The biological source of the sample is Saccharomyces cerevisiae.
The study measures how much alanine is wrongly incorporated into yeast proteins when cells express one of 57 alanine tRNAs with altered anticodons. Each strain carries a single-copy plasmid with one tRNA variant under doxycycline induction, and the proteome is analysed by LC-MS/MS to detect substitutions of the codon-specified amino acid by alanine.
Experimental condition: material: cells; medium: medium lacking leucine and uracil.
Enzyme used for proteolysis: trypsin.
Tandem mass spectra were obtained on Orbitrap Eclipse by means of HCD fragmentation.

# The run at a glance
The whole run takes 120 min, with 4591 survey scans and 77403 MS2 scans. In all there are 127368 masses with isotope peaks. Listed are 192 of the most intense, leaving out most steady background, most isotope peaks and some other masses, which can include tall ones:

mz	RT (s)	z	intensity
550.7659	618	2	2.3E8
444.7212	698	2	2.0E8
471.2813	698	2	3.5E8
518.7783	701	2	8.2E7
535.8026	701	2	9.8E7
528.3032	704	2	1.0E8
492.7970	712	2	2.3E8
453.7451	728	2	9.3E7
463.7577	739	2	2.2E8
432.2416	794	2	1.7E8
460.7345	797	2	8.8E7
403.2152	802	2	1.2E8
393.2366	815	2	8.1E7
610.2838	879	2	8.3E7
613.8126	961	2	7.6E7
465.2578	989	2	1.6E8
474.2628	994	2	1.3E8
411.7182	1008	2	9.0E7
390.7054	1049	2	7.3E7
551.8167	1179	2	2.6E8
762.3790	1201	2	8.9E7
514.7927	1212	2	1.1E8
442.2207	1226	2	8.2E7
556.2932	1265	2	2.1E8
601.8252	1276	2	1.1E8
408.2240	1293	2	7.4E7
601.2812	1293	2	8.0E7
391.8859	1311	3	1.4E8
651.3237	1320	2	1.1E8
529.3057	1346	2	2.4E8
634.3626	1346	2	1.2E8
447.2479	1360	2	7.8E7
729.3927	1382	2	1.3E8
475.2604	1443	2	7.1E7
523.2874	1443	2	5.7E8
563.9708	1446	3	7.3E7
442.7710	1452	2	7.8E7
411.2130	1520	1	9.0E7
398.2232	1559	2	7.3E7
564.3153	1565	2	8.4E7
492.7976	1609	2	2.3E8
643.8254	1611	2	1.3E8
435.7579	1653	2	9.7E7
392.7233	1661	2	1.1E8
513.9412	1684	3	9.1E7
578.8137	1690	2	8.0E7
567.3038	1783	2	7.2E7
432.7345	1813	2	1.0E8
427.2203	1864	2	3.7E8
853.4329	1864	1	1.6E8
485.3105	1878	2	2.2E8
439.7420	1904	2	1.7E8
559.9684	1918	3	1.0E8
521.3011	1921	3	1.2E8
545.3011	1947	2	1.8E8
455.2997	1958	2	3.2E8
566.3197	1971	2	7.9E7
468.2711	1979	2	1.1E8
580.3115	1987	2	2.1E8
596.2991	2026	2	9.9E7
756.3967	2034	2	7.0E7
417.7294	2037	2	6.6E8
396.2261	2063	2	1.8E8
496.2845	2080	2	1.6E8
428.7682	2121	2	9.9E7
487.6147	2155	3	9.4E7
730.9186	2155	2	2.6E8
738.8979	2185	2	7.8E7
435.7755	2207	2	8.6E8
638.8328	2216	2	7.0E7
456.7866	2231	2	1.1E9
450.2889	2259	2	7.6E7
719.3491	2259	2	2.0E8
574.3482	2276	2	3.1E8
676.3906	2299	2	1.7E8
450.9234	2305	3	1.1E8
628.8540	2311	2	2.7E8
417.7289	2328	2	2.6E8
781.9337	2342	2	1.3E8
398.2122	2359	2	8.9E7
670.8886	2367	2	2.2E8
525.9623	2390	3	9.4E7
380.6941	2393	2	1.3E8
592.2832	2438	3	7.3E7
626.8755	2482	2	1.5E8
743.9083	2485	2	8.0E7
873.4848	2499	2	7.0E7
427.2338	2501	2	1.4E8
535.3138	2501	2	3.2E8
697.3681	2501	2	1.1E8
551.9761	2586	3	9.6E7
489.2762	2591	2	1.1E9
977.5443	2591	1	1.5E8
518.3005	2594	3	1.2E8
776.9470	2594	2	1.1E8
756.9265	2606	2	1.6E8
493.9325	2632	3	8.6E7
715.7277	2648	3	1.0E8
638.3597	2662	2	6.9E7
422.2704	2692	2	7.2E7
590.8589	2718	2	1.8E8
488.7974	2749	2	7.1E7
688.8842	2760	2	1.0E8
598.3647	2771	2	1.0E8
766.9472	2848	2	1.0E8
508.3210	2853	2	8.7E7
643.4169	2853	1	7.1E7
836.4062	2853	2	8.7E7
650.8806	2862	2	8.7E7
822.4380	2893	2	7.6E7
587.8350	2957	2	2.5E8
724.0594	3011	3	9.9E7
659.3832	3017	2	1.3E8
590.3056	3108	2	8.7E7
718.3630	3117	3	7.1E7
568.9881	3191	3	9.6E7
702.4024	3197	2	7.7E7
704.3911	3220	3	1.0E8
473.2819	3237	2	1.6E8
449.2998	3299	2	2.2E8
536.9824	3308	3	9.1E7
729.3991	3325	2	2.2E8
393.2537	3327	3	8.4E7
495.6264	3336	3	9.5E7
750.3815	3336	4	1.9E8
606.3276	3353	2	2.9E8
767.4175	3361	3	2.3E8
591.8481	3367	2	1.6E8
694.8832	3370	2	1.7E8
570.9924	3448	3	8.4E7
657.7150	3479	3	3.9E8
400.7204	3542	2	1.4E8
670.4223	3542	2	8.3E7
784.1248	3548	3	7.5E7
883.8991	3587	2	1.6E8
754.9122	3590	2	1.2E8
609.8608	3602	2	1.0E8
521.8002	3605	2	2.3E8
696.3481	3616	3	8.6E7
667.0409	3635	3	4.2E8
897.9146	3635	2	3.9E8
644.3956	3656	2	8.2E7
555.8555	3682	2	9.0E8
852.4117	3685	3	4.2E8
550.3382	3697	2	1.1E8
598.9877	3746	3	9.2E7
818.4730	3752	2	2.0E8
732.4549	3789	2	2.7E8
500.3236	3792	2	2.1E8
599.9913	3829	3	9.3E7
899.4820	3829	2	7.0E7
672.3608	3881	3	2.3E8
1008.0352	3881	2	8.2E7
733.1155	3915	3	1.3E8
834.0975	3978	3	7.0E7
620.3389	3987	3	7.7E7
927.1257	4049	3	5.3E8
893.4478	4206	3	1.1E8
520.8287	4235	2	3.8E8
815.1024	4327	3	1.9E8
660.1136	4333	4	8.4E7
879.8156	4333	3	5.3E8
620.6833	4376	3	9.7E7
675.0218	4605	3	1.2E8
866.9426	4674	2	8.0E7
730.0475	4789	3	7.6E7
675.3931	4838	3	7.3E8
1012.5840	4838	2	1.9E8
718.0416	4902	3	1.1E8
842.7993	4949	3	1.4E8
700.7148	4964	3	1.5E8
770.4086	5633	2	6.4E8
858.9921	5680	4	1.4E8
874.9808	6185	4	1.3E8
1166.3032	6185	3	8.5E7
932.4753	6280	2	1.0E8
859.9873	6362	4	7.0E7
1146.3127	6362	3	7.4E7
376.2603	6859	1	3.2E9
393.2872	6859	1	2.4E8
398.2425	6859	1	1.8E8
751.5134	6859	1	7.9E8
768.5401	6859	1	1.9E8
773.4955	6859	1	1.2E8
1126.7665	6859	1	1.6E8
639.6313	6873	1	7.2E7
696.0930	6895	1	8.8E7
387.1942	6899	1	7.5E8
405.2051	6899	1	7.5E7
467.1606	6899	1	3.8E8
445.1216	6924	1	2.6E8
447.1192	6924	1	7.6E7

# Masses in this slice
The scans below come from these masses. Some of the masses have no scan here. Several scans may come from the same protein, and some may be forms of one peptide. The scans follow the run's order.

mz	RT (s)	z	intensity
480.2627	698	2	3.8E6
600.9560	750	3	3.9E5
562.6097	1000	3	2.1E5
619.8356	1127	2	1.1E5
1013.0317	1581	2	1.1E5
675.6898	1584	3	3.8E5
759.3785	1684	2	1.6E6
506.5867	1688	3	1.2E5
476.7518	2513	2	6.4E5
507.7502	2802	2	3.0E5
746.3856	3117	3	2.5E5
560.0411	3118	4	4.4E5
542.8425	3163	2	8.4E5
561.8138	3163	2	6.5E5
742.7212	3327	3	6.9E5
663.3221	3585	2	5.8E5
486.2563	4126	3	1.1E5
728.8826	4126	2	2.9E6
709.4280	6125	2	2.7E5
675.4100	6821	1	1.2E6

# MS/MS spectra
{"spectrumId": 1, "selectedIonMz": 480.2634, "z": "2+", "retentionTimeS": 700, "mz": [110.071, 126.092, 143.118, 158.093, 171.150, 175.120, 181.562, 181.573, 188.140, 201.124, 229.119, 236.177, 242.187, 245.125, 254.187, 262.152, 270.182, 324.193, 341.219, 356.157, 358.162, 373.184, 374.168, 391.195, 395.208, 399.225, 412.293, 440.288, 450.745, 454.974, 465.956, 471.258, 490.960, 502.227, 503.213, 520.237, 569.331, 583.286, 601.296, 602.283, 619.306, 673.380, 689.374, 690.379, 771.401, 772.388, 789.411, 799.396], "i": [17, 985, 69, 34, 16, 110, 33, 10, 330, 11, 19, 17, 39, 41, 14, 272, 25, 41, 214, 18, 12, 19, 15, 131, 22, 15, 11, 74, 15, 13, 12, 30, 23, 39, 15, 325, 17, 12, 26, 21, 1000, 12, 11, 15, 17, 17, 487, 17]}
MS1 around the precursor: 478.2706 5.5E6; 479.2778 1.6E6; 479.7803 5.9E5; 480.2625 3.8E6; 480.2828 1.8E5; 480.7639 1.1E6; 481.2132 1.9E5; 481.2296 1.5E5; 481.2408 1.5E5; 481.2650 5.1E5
Sequence: K(+42.01)K(+42.01)VEESR 0.90
Source protein: Uncharacterized protein YPR148C (YPR148C, Q06523)
Fragment matches: 619.31 y5, 126.09 immonium K(ac)-17, 789.41 y6, 520.24 y4, 262.15 y2, 341.22 b2, 391.20 y3, 175.12 y1, 440.29 b3, 143.12 a1, 324.19 b2-17, 245.13 y2-17, 502.23 y4-18, 242.19 internal K(+42.01)V-28, 158.09 y1-17, 471.26 precursor-18(2+), 601.30 y5-18, 270.18 internal K(+42.01)V, 395.21 y6(2+), 602.28 y5-17, 229.12 internal VE, 373.18 y3-18, 569.33 b4, 771.40 y6-18, 772.39 y6-17, 399.23 internal K(+42.01)VE, 374.17 y3-17, 503.21 y4-17, 358.16 internal VEE, 412.29 a3, 201.12 internal VE-28

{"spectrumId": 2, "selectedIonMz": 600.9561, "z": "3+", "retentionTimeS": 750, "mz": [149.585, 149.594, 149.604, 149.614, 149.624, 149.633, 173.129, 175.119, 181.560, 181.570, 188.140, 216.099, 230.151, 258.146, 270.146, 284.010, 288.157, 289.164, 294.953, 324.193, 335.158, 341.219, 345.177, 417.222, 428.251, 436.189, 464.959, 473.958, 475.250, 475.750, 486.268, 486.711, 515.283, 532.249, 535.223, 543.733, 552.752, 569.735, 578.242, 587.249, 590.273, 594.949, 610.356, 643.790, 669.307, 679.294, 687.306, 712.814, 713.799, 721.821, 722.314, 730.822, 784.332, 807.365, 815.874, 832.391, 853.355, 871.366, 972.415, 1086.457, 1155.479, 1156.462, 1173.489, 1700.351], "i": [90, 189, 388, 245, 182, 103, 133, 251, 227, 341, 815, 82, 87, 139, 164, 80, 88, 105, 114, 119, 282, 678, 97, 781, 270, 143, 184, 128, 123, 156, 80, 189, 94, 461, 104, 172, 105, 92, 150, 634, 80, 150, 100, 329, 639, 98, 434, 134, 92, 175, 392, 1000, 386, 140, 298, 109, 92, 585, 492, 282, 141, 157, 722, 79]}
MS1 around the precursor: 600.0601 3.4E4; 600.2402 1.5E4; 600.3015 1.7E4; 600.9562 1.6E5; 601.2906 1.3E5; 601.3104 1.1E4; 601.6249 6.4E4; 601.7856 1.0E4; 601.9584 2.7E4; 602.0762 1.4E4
Sequence: K(+42.01)K(+42.01)SSISNTSDHDGANR 0.90
Source protein: Uncharacterized protein YMR295C (YMR295C, Q03559)
Fragment matches: 730.82 y14(2+), 417.22 y4, 1173.49 y11, 341.22 b2, 669.31 y6, 587.25 y11(2+), 871.37 y8, 972.42 y9, 532.25 y5, 687.31 y13(2+), 722.31 y14-17(2+), 784.33 y7, 643.79 y12(2+), 815.87 y15(2+), 335.16 y6(2+), 1086.46 y10, 428.25 b3, 175.12 y1, 486.71 y9(2+), 721.82 y14-18(2+), 543.73 y10(2+), 270.15 internal SSI-18, 1156.46 y11-17, 594.95 precursor-18(3+), 578.24 y11-18(2+), 436.19 y8(2+), 1155.48 y11-18, 807.37 y15-17(2+), 258.15 b4(2+), 712.81 b13-17(2+), 324.19 b2-17, 289.16 y2, 535.22 y10-17(2+), 610.36 b5-18, 345.18 internal K(+42.01)SS, 515.28 b4, 853.36 y8-18, 288.16 internal SSI, 216.10 internal NT

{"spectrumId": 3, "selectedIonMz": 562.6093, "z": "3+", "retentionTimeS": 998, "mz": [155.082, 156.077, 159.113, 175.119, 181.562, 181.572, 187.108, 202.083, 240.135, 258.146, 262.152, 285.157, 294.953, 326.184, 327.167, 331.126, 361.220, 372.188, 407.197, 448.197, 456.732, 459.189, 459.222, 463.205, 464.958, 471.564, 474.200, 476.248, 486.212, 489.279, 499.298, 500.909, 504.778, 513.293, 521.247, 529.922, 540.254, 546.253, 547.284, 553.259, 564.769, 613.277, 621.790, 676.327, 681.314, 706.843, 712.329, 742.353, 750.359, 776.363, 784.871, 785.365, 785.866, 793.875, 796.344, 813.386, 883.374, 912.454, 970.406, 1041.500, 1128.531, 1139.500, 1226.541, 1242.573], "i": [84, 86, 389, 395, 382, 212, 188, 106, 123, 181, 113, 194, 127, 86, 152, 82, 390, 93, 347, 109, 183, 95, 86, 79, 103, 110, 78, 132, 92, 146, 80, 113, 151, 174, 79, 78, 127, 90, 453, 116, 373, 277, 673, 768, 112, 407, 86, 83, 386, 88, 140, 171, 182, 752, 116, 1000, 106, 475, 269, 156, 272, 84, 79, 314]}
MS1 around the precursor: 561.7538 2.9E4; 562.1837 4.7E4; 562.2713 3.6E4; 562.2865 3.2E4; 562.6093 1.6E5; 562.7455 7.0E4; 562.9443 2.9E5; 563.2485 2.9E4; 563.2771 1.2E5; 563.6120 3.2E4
Sequence: VSSK(+42.01)NSEVHEADVSR 0.99
Source protein: Trafficking protein particle complex II-specific subunit 65 (TRS65, P32893)
Fragment matches: 813.39 y7, 676.33 y6, 793.88 y14(2+), 621.79 y11(2+), 912.45 y8, 547.28 y5, 706.84 y12(2+), 175.12 y1, 361.22 y3, 159.11 a2, 750.36 y13(2+), 564.77 y10(2+), 407.20 y7(2+), 1242.57 y11, 613.28 y11-17(2+), 1128.53 y10, 285.16 internal K(+42.01)N, 187.11 b2, 456.73 y8(2+), 785.87 y14-17(2+) M+1, 258.15 internal SK(+42.01), 785.37 y14-17(2+), 1041.50 y9, 784.87 y14-18(2+), 476.25 y4, 240.14 internal SK(+42.01)-18, 262.15 y2, 471.56 y12(3+), 202.08 internal NS, 372.19 internal SK(+42.01)N, 459.22 y4-17, 331.13 internal NSE

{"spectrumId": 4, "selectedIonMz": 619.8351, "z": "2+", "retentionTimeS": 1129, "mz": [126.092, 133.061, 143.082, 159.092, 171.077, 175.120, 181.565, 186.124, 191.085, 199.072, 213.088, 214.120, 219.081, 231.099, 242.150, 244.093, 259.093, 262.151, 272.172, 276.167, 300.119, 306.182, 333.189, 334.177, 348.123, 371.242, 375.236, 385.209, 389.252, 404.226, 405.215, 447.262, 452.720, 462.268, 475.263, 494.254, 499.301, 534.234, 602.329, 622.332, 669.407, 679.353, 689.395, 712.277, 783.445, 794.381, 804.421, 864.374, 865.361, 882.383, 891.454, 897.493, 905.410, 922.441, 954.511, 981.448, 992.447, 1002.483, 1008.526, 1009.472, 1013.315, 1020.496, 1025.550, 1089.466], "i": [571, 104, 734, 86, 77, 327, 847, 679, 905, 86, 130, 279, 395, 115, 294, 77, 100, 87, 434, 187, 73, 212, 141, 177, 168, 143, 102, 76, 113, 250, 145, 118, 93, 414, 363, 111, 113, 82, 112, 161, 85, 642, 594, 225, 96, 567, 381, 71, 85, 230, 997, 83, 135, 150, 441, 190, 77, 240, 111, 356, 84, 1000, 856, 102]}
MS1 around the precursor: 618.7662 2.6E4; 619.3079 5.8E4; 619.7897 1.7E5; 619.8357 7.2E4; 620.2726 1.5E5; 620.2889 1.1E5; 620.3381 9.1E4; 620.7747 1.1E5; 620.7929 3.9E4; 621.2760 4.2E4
Sequence: NVAGNNK(+42.01)QVPR 0.99
Source protein: Uncharacterized protein YJR098C (YJR098C, P47139)
Fragment matches: 1025.55 y9, 186.12 a2, 126.09 immonium K(ac)-17, 954.51 y8, 272.17 y2, 175.12 y1, 214.12 b2, 371.24 y3, 499.30 y4, 1008.53 y9-17, 783.45 y6, 669.41 y5, 897.49 y7
Probably mixed in: ETSQDGFAAASR (2+, m/z 620.29): 231.10 b2, 262.15 y2, 333.19 y3, 404.23 y4, 475.26 y5, 622.33 y6, 679.35 y7, 794.38 y8, 922.44 y9, 1009.47 y10

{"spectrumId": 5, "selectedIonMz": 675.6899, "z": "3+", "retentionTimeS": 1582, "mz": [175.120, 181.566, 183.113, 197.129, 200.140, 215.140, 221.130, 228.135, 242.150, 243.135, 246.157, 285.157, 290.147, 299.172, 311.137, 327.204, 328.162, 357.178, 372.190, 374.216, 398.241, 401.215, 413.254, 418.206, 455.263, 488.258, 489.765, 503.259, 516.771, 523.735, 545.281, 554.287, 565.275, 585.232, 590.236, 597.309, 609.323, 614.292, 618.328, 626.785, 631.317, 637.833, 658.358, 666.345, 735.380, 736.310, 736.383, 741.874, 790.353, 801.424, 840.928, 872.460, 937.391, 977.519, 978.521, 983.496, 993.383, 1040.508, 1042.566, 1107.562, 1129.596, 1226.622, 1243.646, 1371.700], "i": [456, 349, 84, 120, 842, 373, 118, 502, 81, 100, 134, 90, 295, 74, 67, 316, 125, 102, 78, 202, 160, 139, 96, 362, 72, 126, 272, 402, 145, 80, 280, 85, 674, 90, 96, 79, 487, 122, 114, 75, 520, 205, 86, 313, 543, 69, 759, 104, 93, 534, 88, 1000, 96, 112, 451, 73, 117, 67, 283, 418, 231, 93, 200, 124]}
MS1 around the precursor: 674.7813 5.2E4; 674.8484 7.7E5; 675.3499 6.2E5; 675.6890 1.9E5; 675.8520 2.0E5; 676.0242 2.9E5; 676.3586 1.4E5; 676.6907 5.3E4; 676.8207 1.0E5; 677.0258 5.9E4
Sequence: NLVQAQQNSK(+42.01)AK(+42.01)QEQAR 0.90
Source protein: Vacuolar protein sorting-associated protein 17 (VPS17, P32913)
Fragment matches: 872.46 y7, 200.14 a2, 801.42 y6, 631.32 y5, 228.14 b2, 175.12 y1, 503.26 y4, 327.20 b3, 1042.57 y8, 1129.60 y9, 374.22 y3, 1243.65 y10, 401.22 y6(2+), 246.16 y2, 328.16 internal QAQ, 1371.70 y11, 614.29 y5-17, 741.87 y12-17(2+), 1226.62 y10-17, 840.93 y14-18(2+), 242.15 internal K(+42.01)A, 372.19 internal NSK(+42.01), 299.17 internal K(+42.01)Q, 983.50 b9, 455.26 b4

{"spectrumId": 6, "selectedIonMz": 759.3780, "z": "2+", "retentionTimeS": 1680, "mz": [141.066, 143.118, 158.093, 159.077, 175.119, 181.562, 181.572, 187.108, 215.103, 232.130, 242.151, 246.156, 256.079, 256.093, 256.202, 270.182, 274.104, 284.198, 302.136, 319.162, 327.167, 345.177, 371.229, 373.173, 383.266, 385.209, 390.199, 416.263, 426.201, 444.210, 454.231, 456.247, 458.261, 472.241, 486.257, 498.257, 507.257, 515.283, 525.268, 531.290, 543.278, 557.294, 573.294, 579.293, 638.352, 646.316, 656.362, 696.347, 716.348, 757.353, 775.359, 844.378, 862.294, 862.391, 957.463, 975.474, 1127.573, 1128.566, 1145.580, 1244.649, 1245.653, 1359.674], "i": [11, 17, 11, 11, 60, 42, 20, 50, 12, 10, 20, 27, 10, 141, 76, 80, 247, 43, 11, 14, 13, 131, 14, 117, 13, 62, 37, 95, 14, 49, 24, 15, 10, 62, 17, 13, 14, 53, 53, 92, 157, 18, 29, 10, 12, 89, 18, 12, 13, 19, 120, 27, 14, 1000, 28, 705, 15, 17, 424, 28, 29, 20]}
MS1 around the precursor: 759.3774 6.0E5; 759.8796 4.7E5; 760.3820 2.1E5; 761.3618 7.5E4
Sequence: ASDVK(+42.01)ISEDDK(+42.01)AR 0.90
Source protein: Uncharacterized protein YMR295C (YMR295C, Q03559)
Fragment matches: 862.39 y7, 975.47 y8, 1145.58 y9, 274.10 b3, 543.28 b5, 256.09 b3-18, 345.18 a4, 775.36 y6, 373.17 b4, 416.26 y3, 531.29 y4, 646.32 y5, 270.18 internal VK(+42.01), 256.20 internal K(+42.01)I-28, 385.21 internal DVK(+42.01), 472.24 internal SDVK(+42.01), 175.12 y1, 515.28 a5, 525.27 b5-18, 187.11 internal DV-28, 284.20 internal K(+42.01)I, 1245.65 y10 M+1, 573.29 y9(2+), 957.46 y8-18, 1244.65 y10, 246.16 y2, 844.38 y7-18, 1359.67 y11, 242.15 internal K(+42.01)A, 757.35 y6-18, 656.36 b6, 1128.57 y9-18 M+1, 143.12 immonium K(ac), 1127.57 y9-18, 371.23 internal K(+42.01)IS, 383.27 internal VK(+42.01)I, 215.10 internal DV, 638.35 b6-18, 158.09 y1-17, 159.08 b2, 302.14 internal SDV, 141.07 b2-18

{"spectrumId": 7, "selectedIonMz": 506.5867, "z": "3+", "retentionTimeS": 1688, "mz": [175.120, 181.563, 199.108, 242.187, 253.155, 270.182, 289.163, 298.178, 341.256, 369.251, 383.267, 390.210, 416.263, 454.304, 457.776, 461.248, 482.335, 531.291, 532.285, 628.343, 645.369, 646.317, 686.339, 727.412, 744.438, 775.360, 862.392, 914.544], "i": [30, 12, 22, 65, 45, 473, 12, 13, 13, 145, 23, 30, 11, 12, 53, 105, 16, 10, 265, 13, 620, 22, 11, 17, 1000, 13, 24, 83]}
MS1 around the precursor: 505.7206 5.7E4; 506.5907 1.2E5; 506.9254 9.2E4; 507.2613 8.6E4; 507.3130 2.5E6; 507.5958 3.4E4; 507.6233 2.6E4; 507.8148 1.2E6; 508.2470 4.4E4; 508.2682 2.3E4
Same neutral mass and time as scan 6, whose y3, y4, y5, y6 and y7 recur. So this is probably the same peptide, although on its own this scan gives no match.
Sequence: unknown

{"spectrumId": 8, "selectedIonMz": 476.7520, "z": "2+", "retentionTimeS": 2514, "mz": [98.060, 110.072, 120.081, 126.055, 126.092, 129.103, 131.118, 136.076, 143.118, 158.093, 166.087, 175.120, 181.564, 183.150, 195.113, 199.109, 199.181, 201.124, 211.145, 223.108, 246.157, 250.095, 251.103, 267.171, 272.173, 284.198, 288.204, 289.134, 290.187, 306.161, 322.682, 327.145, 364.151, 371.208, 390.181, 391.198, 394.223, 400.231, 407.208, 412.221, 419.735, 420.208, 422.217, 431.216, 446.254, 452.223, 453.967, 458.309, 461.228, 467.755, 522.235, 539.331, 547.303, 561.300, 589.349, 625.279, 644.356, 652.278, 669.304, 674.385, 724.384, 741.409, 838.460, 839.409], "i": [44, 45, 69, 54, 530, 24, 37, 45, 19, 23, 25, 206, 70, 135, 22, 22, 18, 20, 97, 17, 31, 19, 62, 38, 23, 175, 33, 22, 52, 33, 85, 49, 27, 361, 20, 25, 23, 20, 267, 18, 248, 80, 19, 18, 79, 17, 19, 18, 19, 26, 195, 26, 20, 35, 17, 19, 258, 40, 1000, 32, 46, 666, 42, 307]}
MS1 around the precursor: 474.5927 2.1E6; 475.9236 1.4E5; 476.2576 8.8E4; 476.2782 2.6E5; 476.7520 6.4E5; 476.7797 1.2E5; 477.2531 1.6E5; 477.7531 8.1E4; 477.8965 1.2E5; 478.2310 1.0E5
Sequence: LK(+42.01)FDTMR 0.99
Source protein: Uncharacterized protein YPR148C (YPR148C, Q06523)
Fragment matches: 669.30 y5, 126.09 immonium K(ac)-17, 839.41 y6, 407.21 y3, 175.12 y1, 522.24 y4, 284.20 b2, 420.21 y6(2+), 120.08 immonium F, 652.28 y5-17, 267.17 b2-17, 306.16 y2, 364.15 internal FDT, 158.09 y1-17, 289.13 y2-17, 390.18 y3-17, 143.12 immonium K(ac)

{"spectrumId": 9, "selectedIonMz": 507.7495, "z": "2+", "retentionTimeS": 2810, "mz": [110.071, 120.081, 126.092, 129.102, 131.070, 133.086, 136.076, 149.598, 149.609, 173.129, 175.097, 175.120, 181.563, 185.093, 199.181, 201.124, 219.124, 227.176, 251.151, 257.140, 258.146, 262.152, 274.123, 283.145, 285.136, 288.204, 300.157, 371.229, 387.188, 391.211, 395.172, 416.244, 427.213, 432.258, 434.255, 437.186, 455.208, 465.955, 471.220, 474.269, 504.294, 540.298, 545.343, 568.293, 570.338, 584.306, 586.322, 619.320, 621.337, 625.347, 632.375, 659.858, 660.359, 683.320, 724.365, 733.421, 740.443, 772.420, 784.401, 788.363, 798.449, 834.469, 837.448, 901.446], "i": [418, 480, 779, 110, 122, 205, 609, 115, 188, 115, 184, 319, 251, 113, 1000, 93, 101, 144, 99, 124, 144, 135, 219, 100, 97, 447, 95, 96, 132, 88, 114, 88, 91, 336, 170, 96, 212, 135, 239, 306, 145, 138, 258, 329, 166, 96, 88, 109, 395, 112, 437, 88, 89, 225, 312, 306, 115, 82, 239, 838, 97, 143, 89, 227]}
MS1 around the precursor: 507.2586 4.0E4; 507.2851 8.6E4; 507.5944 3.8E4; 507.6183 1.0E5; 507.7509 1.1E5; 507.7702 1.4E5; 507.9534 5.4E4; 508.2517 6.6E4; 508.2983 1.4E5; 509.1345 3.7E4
Sequence: ETYFADLR 0.99
Source protein: Trafficking protein particle complex II-specific subunit 65 (TRS65, P32893)
Fragment matches: 136.08 immonium Y, 120.08 immonium F, 288.20 y2, 621.34 y5, 175.12 y1, 474.27 y4, 784.40 y6

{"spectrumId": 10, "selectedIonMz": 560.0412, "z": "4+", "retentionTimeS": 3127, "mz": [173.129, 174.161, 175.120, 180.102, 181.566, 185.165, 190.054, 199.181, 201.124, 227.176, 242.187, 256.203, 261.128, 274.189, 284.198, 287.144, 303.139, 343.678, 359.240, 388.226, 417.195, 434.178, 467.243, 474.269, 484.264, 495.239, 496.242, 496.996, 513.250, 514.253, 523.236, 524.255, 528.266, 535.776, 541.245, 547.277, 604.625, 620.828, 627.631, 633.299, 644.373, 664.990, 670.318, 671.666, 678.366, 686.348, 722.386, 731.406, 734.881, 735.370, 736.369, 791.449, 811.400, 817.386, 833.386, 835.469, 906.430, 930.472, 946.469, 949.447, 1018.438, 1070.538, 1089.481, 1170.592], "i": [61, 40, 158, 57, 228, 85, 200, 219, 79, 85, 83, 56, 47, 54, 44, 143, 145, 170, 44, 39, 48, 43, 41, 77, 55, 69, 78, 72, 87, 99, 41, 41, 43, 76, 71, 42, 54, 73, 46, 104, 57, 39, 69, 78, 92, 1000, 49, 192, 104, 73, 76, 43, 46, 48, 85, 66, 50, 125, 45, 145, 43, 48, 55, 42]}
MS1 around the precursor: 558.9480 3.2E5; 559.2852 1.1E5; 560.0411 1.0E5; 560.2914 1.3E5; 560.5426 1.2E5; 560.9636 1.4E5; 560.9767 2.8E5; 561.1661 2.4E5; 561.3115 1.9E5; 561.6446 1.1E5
Sequence: ILLSSDVK(+42.01)HLATC(+57.02)SADHTAR 0.90
Source protein: Target of rapamycin complex subunit LST8 (LST8, P41318)
Fragment matches: 199.18 a2, 175.12 y1, 949.45 y17(2+), 633.30 y17(3+), 227.18 b2, 1089.48 y10, 484.26 y4, 1018.44 y9, 467.24 y4-17

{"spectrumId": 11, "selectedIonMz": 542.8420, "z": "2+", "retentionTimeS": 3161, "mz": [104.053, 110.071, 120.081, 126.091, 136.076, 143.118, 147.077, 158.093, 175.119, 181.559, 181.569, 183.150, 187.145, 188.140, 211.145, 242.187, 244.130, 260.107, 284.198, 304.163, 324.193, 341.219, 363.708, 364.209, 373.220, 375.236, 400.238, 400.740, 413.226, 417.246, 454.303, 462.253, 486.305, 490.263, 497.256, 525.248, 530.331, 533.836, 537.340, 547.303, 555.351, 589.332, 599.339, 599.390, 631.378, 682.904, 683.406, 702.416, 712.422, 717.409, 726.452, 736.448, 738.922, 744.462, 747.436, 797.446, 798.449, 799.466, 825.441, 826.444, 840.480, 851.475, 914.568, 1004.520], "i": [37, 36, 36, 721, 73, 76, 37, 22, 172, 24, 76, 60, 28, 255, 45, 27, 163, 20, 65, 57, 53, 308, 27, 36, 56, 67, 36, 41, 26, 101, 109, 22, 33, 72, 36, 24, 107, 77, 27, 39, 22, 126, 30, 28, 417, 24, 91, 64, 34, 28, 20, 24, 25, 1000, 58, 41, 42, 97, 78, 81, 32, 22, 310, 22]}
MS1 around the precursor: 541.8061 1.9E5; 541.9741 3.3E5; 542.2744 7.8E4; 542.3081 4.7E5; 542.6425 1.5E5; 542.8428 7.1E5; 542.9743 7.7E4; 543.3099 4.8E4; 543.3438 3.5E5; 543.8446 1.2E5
Sequence: K(+42.01)K(+42.01)LTLLER 0.90
Source protein: Vacuolar protein sorting-associated protein 17 (VPS17, P32913)
Fragment matches: 744.46 y6, 126.09 immonium K(ac)-17, 631.38 y5, 914.57 y7, 341.22 b2, 175.12 y1, 454.30 b3, 530.33 y4, 417.25 y3, 533.84 precursor-18(2+), 143.12 a1, 284.20 internal K(+42.01)L, 304.16 y2, 324.19 b2-17, 537.34 b4-18, 555.35 b4, 158.09 y1-17, 726.45 y6-18

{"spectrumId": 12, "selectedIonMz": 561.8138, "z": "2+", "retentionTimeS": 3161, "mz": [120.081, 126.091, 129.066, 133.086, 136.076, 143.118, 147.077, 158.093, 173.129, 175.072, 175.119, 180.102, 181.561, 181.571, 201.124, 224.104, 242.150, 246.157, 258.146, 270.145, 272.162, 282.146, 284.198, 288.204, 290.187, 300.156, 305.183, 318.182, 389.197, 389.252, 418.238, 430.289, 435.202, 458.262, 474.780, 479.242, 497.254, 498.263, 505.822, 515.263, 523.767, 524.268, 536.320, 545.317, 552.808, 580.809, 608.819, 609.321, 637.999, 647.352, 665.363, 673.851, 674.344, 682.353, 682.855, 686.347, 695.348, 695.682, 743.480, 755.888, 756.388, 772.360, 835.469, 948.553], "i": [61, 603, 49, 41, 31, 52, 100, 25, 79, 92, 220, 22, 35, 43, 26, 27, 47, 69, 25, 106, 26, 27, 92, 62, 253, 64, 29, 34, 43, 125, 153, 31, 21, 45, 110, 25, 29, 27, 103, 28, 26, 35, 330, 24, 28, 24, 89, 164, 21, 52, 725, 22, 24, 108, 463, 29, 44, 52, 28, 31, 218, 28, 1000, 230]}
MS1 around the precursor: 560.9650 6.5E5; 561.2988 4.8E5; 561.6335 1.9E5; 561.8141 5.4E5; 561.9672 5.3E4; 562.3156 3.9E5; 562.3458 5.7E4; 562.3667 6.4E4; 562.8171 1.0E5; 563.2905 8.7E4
Sequence: SSIK(+42.01)EFTLR 0.99
Source protein: Vacuolar protein sorting-associated protein 17 (VPS17, P32913)
Fragment matches: 835.47 y6, 665.36 y5, 126.09 immonium K(ac)-17, 536.32 y4, 948.55 y7, 175.12 y1, 418.24 y6(2+), 389.25 y3, 474.78 y7(2+), 270.15 b3-18, 147.08 a2, 175.07 b2, 284.20 internal IK(+42.01), 173.13 internal SI-28, 300.16 internal K(+42.01)E, 288.20 y2, 120.08 immonium F, 647.35 y5-18, 143.12 immonium K(ac), 458.26 b4, 552.81 precursor-18(2+), 282.15 internal K(+42.01)E-18, 272.16 internal K(+42.01)E-28, 201.12 internal SI, 158.09 y1-17

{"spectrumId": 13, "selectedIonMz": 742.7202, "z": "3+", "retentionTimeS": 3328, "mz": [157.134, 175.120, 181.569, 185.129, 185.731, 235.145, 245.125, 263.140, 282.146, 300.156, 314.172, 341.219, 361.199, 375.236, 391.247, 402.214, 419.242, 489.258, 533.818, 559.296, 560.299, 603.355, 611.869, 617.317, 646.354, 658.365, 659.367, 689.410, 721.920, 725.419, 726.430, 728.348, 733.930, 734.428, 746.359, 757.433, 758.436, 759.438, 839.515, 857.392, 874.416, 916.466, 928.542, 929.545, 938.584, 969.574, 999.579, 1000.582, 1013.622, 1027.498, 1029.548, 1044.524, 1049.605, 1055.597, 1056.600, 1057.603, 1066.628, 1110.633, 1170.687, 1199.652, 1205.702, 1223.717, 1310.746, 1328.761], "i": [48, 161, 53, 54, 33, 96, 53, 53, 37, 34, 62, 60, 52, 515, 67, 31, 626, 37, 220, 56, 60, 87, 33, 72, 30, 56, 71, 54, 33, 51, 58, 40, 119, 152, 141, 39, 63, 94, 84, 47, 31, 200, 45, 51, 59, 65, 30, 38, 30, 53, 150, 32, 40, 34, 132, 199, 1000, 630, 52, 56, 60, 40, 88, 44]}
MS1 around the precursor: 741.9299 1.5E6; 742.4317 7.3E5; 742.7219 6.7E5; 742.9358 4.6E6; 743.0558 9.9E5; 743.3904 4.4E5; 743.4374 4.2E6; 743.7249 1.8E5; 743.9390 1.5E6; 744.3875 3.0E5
Sequence: no confident match

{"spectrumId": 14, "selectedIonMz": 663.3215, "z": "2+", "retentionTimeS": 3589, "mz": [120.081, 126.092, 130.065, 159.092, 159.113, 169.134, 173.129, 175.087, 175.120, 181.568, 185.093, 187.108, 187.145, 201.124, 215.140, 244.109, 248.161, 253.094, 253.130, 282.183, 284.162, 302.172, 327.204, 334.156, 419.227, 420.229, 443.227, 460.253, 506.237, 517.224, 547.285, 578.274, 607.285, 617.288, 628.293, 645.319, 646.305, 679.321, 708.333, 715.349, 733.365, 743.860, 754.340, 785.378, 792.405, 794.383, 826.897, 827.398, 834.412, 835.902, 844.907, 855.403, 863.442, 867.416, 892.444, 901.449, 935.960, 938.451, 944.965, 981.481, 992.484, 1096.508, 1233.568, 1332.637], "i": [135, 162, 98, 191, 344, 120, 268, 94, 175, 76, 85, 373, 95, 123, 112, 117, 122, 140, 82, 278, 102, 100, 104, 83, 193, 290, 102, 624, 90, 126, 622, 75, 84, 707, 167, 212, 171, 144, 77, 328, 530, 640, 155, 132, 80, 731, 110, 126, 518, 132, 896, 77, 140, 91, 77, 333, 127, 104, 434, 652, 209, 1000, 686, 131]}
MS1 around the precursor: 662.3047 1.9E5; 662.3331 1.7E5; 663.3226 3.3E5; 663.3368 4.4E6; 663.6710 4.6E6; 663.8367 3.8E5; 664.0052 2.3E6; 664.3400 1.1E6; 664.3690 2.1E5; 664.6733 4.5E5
Sequence: FWEALTGVC(+57.02)SR 0.90
Source protein: Target of rapamycin complex subunit LST8 (LST8, P41318)
Fragment matches: 992.48 y9, 159.09 immonium W, 175.12 y1, 679.32 y6, 863.44 y8, 120.08 immonium F, 334.16 b2, 792.41 y7, 578.27 y5

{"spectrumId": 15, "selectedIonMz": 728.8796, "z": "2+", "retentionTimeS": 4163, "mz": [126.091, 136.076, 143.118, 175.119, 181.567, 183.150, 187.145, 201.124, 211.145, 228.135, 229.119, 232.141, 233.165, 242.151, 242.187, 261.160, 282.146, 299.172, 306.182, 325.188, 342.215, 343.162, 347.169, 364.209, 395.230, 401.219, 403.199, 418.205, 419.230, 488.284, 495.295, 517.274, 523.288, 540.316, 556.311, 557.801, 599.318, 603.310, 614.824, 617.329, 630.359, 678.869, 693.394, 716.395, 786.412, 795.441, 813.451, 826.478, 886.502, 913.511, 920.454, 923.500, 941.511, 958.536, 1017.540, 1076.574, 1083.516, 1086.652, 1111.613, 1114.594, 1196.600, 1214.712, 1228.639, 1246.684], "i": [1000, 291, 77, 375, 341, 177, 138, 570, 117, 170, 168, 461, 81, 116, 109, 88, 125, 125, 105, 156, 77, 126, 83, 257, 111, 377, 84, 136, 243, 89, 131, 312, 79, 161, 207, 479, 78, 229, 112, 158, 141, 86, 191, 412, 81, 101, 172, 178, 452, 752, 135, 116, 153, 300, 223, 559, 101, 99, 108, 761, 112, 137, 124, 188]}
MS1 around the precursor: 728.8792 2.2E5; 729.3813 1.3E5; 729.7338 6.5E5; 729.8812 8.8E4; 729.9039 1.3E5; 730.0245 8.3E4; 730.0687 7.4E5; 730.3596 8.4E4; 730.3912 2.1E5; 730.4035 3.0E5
Sequence: DINPMK(+42.01)IDEALR 0.99
Source protein: Vacuolar protein sorting-associated protein 17 (VPS17, P32913)
Fragment matches: 126.09 immonium K(ac)-17, 1114.59 y9, 201.12 a2, 557.80 y9(2+), 886.50 y7, 716.40 y6, 175.12 y1, 603.31 y5, 1017.54 y8, 229.12 b2, 325.19 internal INP, 343.16 b3, 1228.64 y10, 614.82 y10(2+), 488.28 y4, 143.12 immonium K(ac), 342.22 y3-17

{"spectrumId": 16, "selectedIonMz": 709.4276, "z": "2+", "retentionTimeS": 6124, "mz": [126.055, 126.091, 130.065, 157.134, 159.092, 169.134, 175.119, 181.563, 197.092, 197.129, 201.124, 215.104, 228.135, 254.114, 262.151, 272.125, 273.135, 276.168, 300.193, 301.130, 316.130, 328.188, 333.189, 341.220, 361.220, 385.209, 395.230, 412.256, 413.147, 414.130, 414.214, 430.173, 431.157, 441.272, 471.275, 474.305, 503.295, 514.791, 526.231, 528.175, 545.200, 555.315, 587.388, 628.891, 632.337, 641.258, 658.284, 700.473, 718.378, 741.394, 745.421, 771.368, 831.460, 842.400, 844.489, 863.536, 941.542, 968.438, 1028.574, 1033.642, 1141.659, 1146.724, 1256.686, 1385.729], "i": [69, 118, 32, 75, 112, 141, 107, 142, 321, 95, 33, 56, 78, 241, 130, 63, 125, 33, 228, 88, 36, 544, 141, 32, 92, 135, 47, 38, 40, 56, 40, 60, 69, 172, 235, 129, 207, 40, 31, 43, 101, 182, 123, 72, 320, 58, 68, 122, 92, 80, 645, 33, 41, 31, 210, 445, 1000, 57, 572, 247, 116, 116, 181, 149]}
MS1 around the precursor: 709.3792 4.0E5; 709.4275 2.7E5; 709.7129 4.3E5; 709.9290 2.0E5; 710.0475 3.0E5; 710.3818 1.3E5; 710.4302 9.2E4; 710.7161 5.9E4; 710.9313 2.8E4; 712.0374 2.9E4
Sequence: (+42.01)-TQLK(+42.01)YLLLVSR 0.99
Source protein: AP-1 complex subunit sigma-1 (APS1, P35181)
Fragment matches: 863.54 y7, 1033.64 y8, 254.11 b2-18, 300.19 internal LVS, 555.32 b4, 385.21 b3, 262.15 y2, 474.31 y4, 587.39 y5, 700.47 y6, 126.09 immonium K(ac)-17, 1146.72 y9, 175.12 y1, 361.22 y3, 718.38 b5, 628.89 y10-18(2+), 272.13 b2, 831.46 b6, 412.26 internal QLK(+42.01)

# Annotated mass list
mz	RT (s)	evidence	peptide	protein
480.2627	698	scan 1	K(+42.01)K(+42.01)VEESR	YPR148C
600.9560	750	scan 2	K(+42.01)K(+42.01)SSISNTSDHDGANR	YMR295C
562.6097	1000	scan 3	VSSK(+42.01)NSEVHEADVSR	TRS65
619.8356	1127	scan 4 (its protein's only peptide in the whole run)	NVAGNNK(+42.01)QVPR	YJR098C (rests on one peptide)
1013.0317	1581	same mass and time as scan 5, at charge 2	NLVQAQQNSK(+42.01)AK(+42.01)QEQAR	VPS17
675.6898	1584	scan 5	NLVQAQQNSK(+42.01)AK(+42.01)QEQAR	VPS17
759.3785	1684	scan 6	ASDVK(+42.01)ISEDDK(+42.01)AR	YMR295C
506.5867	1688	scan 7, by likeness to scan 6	ASDVK(+42.01)ISEDDK(+42.01)AR	YMR295C
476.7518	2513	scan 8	LK(+42.01)FDTMR	YPR148C
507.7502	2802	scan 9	ETYFADLR	TRS65
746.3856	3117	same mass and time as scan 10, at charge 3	ILLSSDVK(+42.01)HLATC(+57.02)SADHTAR	LST8
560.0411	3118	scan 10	ILLSSDVK(+42.01)HLATC(+57.02)SADHTAR	LST8
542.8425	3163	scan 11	K(+42.01)K(+42.01)LTLLER	VPS17
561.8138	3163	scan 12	SSIK(+42.01)EFTLR	VPS17
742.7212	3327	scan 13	unlabelled	-
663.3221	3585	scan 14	FWEALTGVC(+57.02)SR	LST8
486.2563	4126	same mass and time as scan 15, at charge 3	DINPMK(+42.01)IDEALR	VPS17
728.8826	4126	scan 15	DINPMK(+42.01)IDEALR	VPS17
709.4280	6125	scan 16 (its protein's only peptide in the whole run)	(+42.01)-TQLK(+42.01)YLLLVSR	APS1 (rests on one peptide)
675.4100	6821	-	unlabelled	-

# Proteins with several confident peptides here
- Scans 1 and 8: 2 peptides of Uncharacterized protein YPR148C (YPR148C, Q06523). These scans cover residues 263-276 of its 435 residues.
- Scans 2 and 6: 2 peptides of Uncharacterized protein YMR295C (YMR295C, Q03559). These scans cover residues 6-34 of its 197 residues.
- Scans 3 and 9: 2 peptides of Trafficking protein particle complex II-specific subunit 65 (TRS65, P32893). These scans cover residues 182-196 and 516-523 of its 560 residues.
- Scans 5, 11, 12 and 15: 4 peptides of Vacuolar protein sorting-associated protein 17 (VPS17, P32913). These scans cover residues 362-378, 385-396, 436-444 and 451-458 of its 551 residues.
- Scans 10 and 14: 2 peptides of Target of rapamycin complex subunit LST8 (LST8, P41318). These scans cover residues 16-26 and 213-232 of its 303 residues.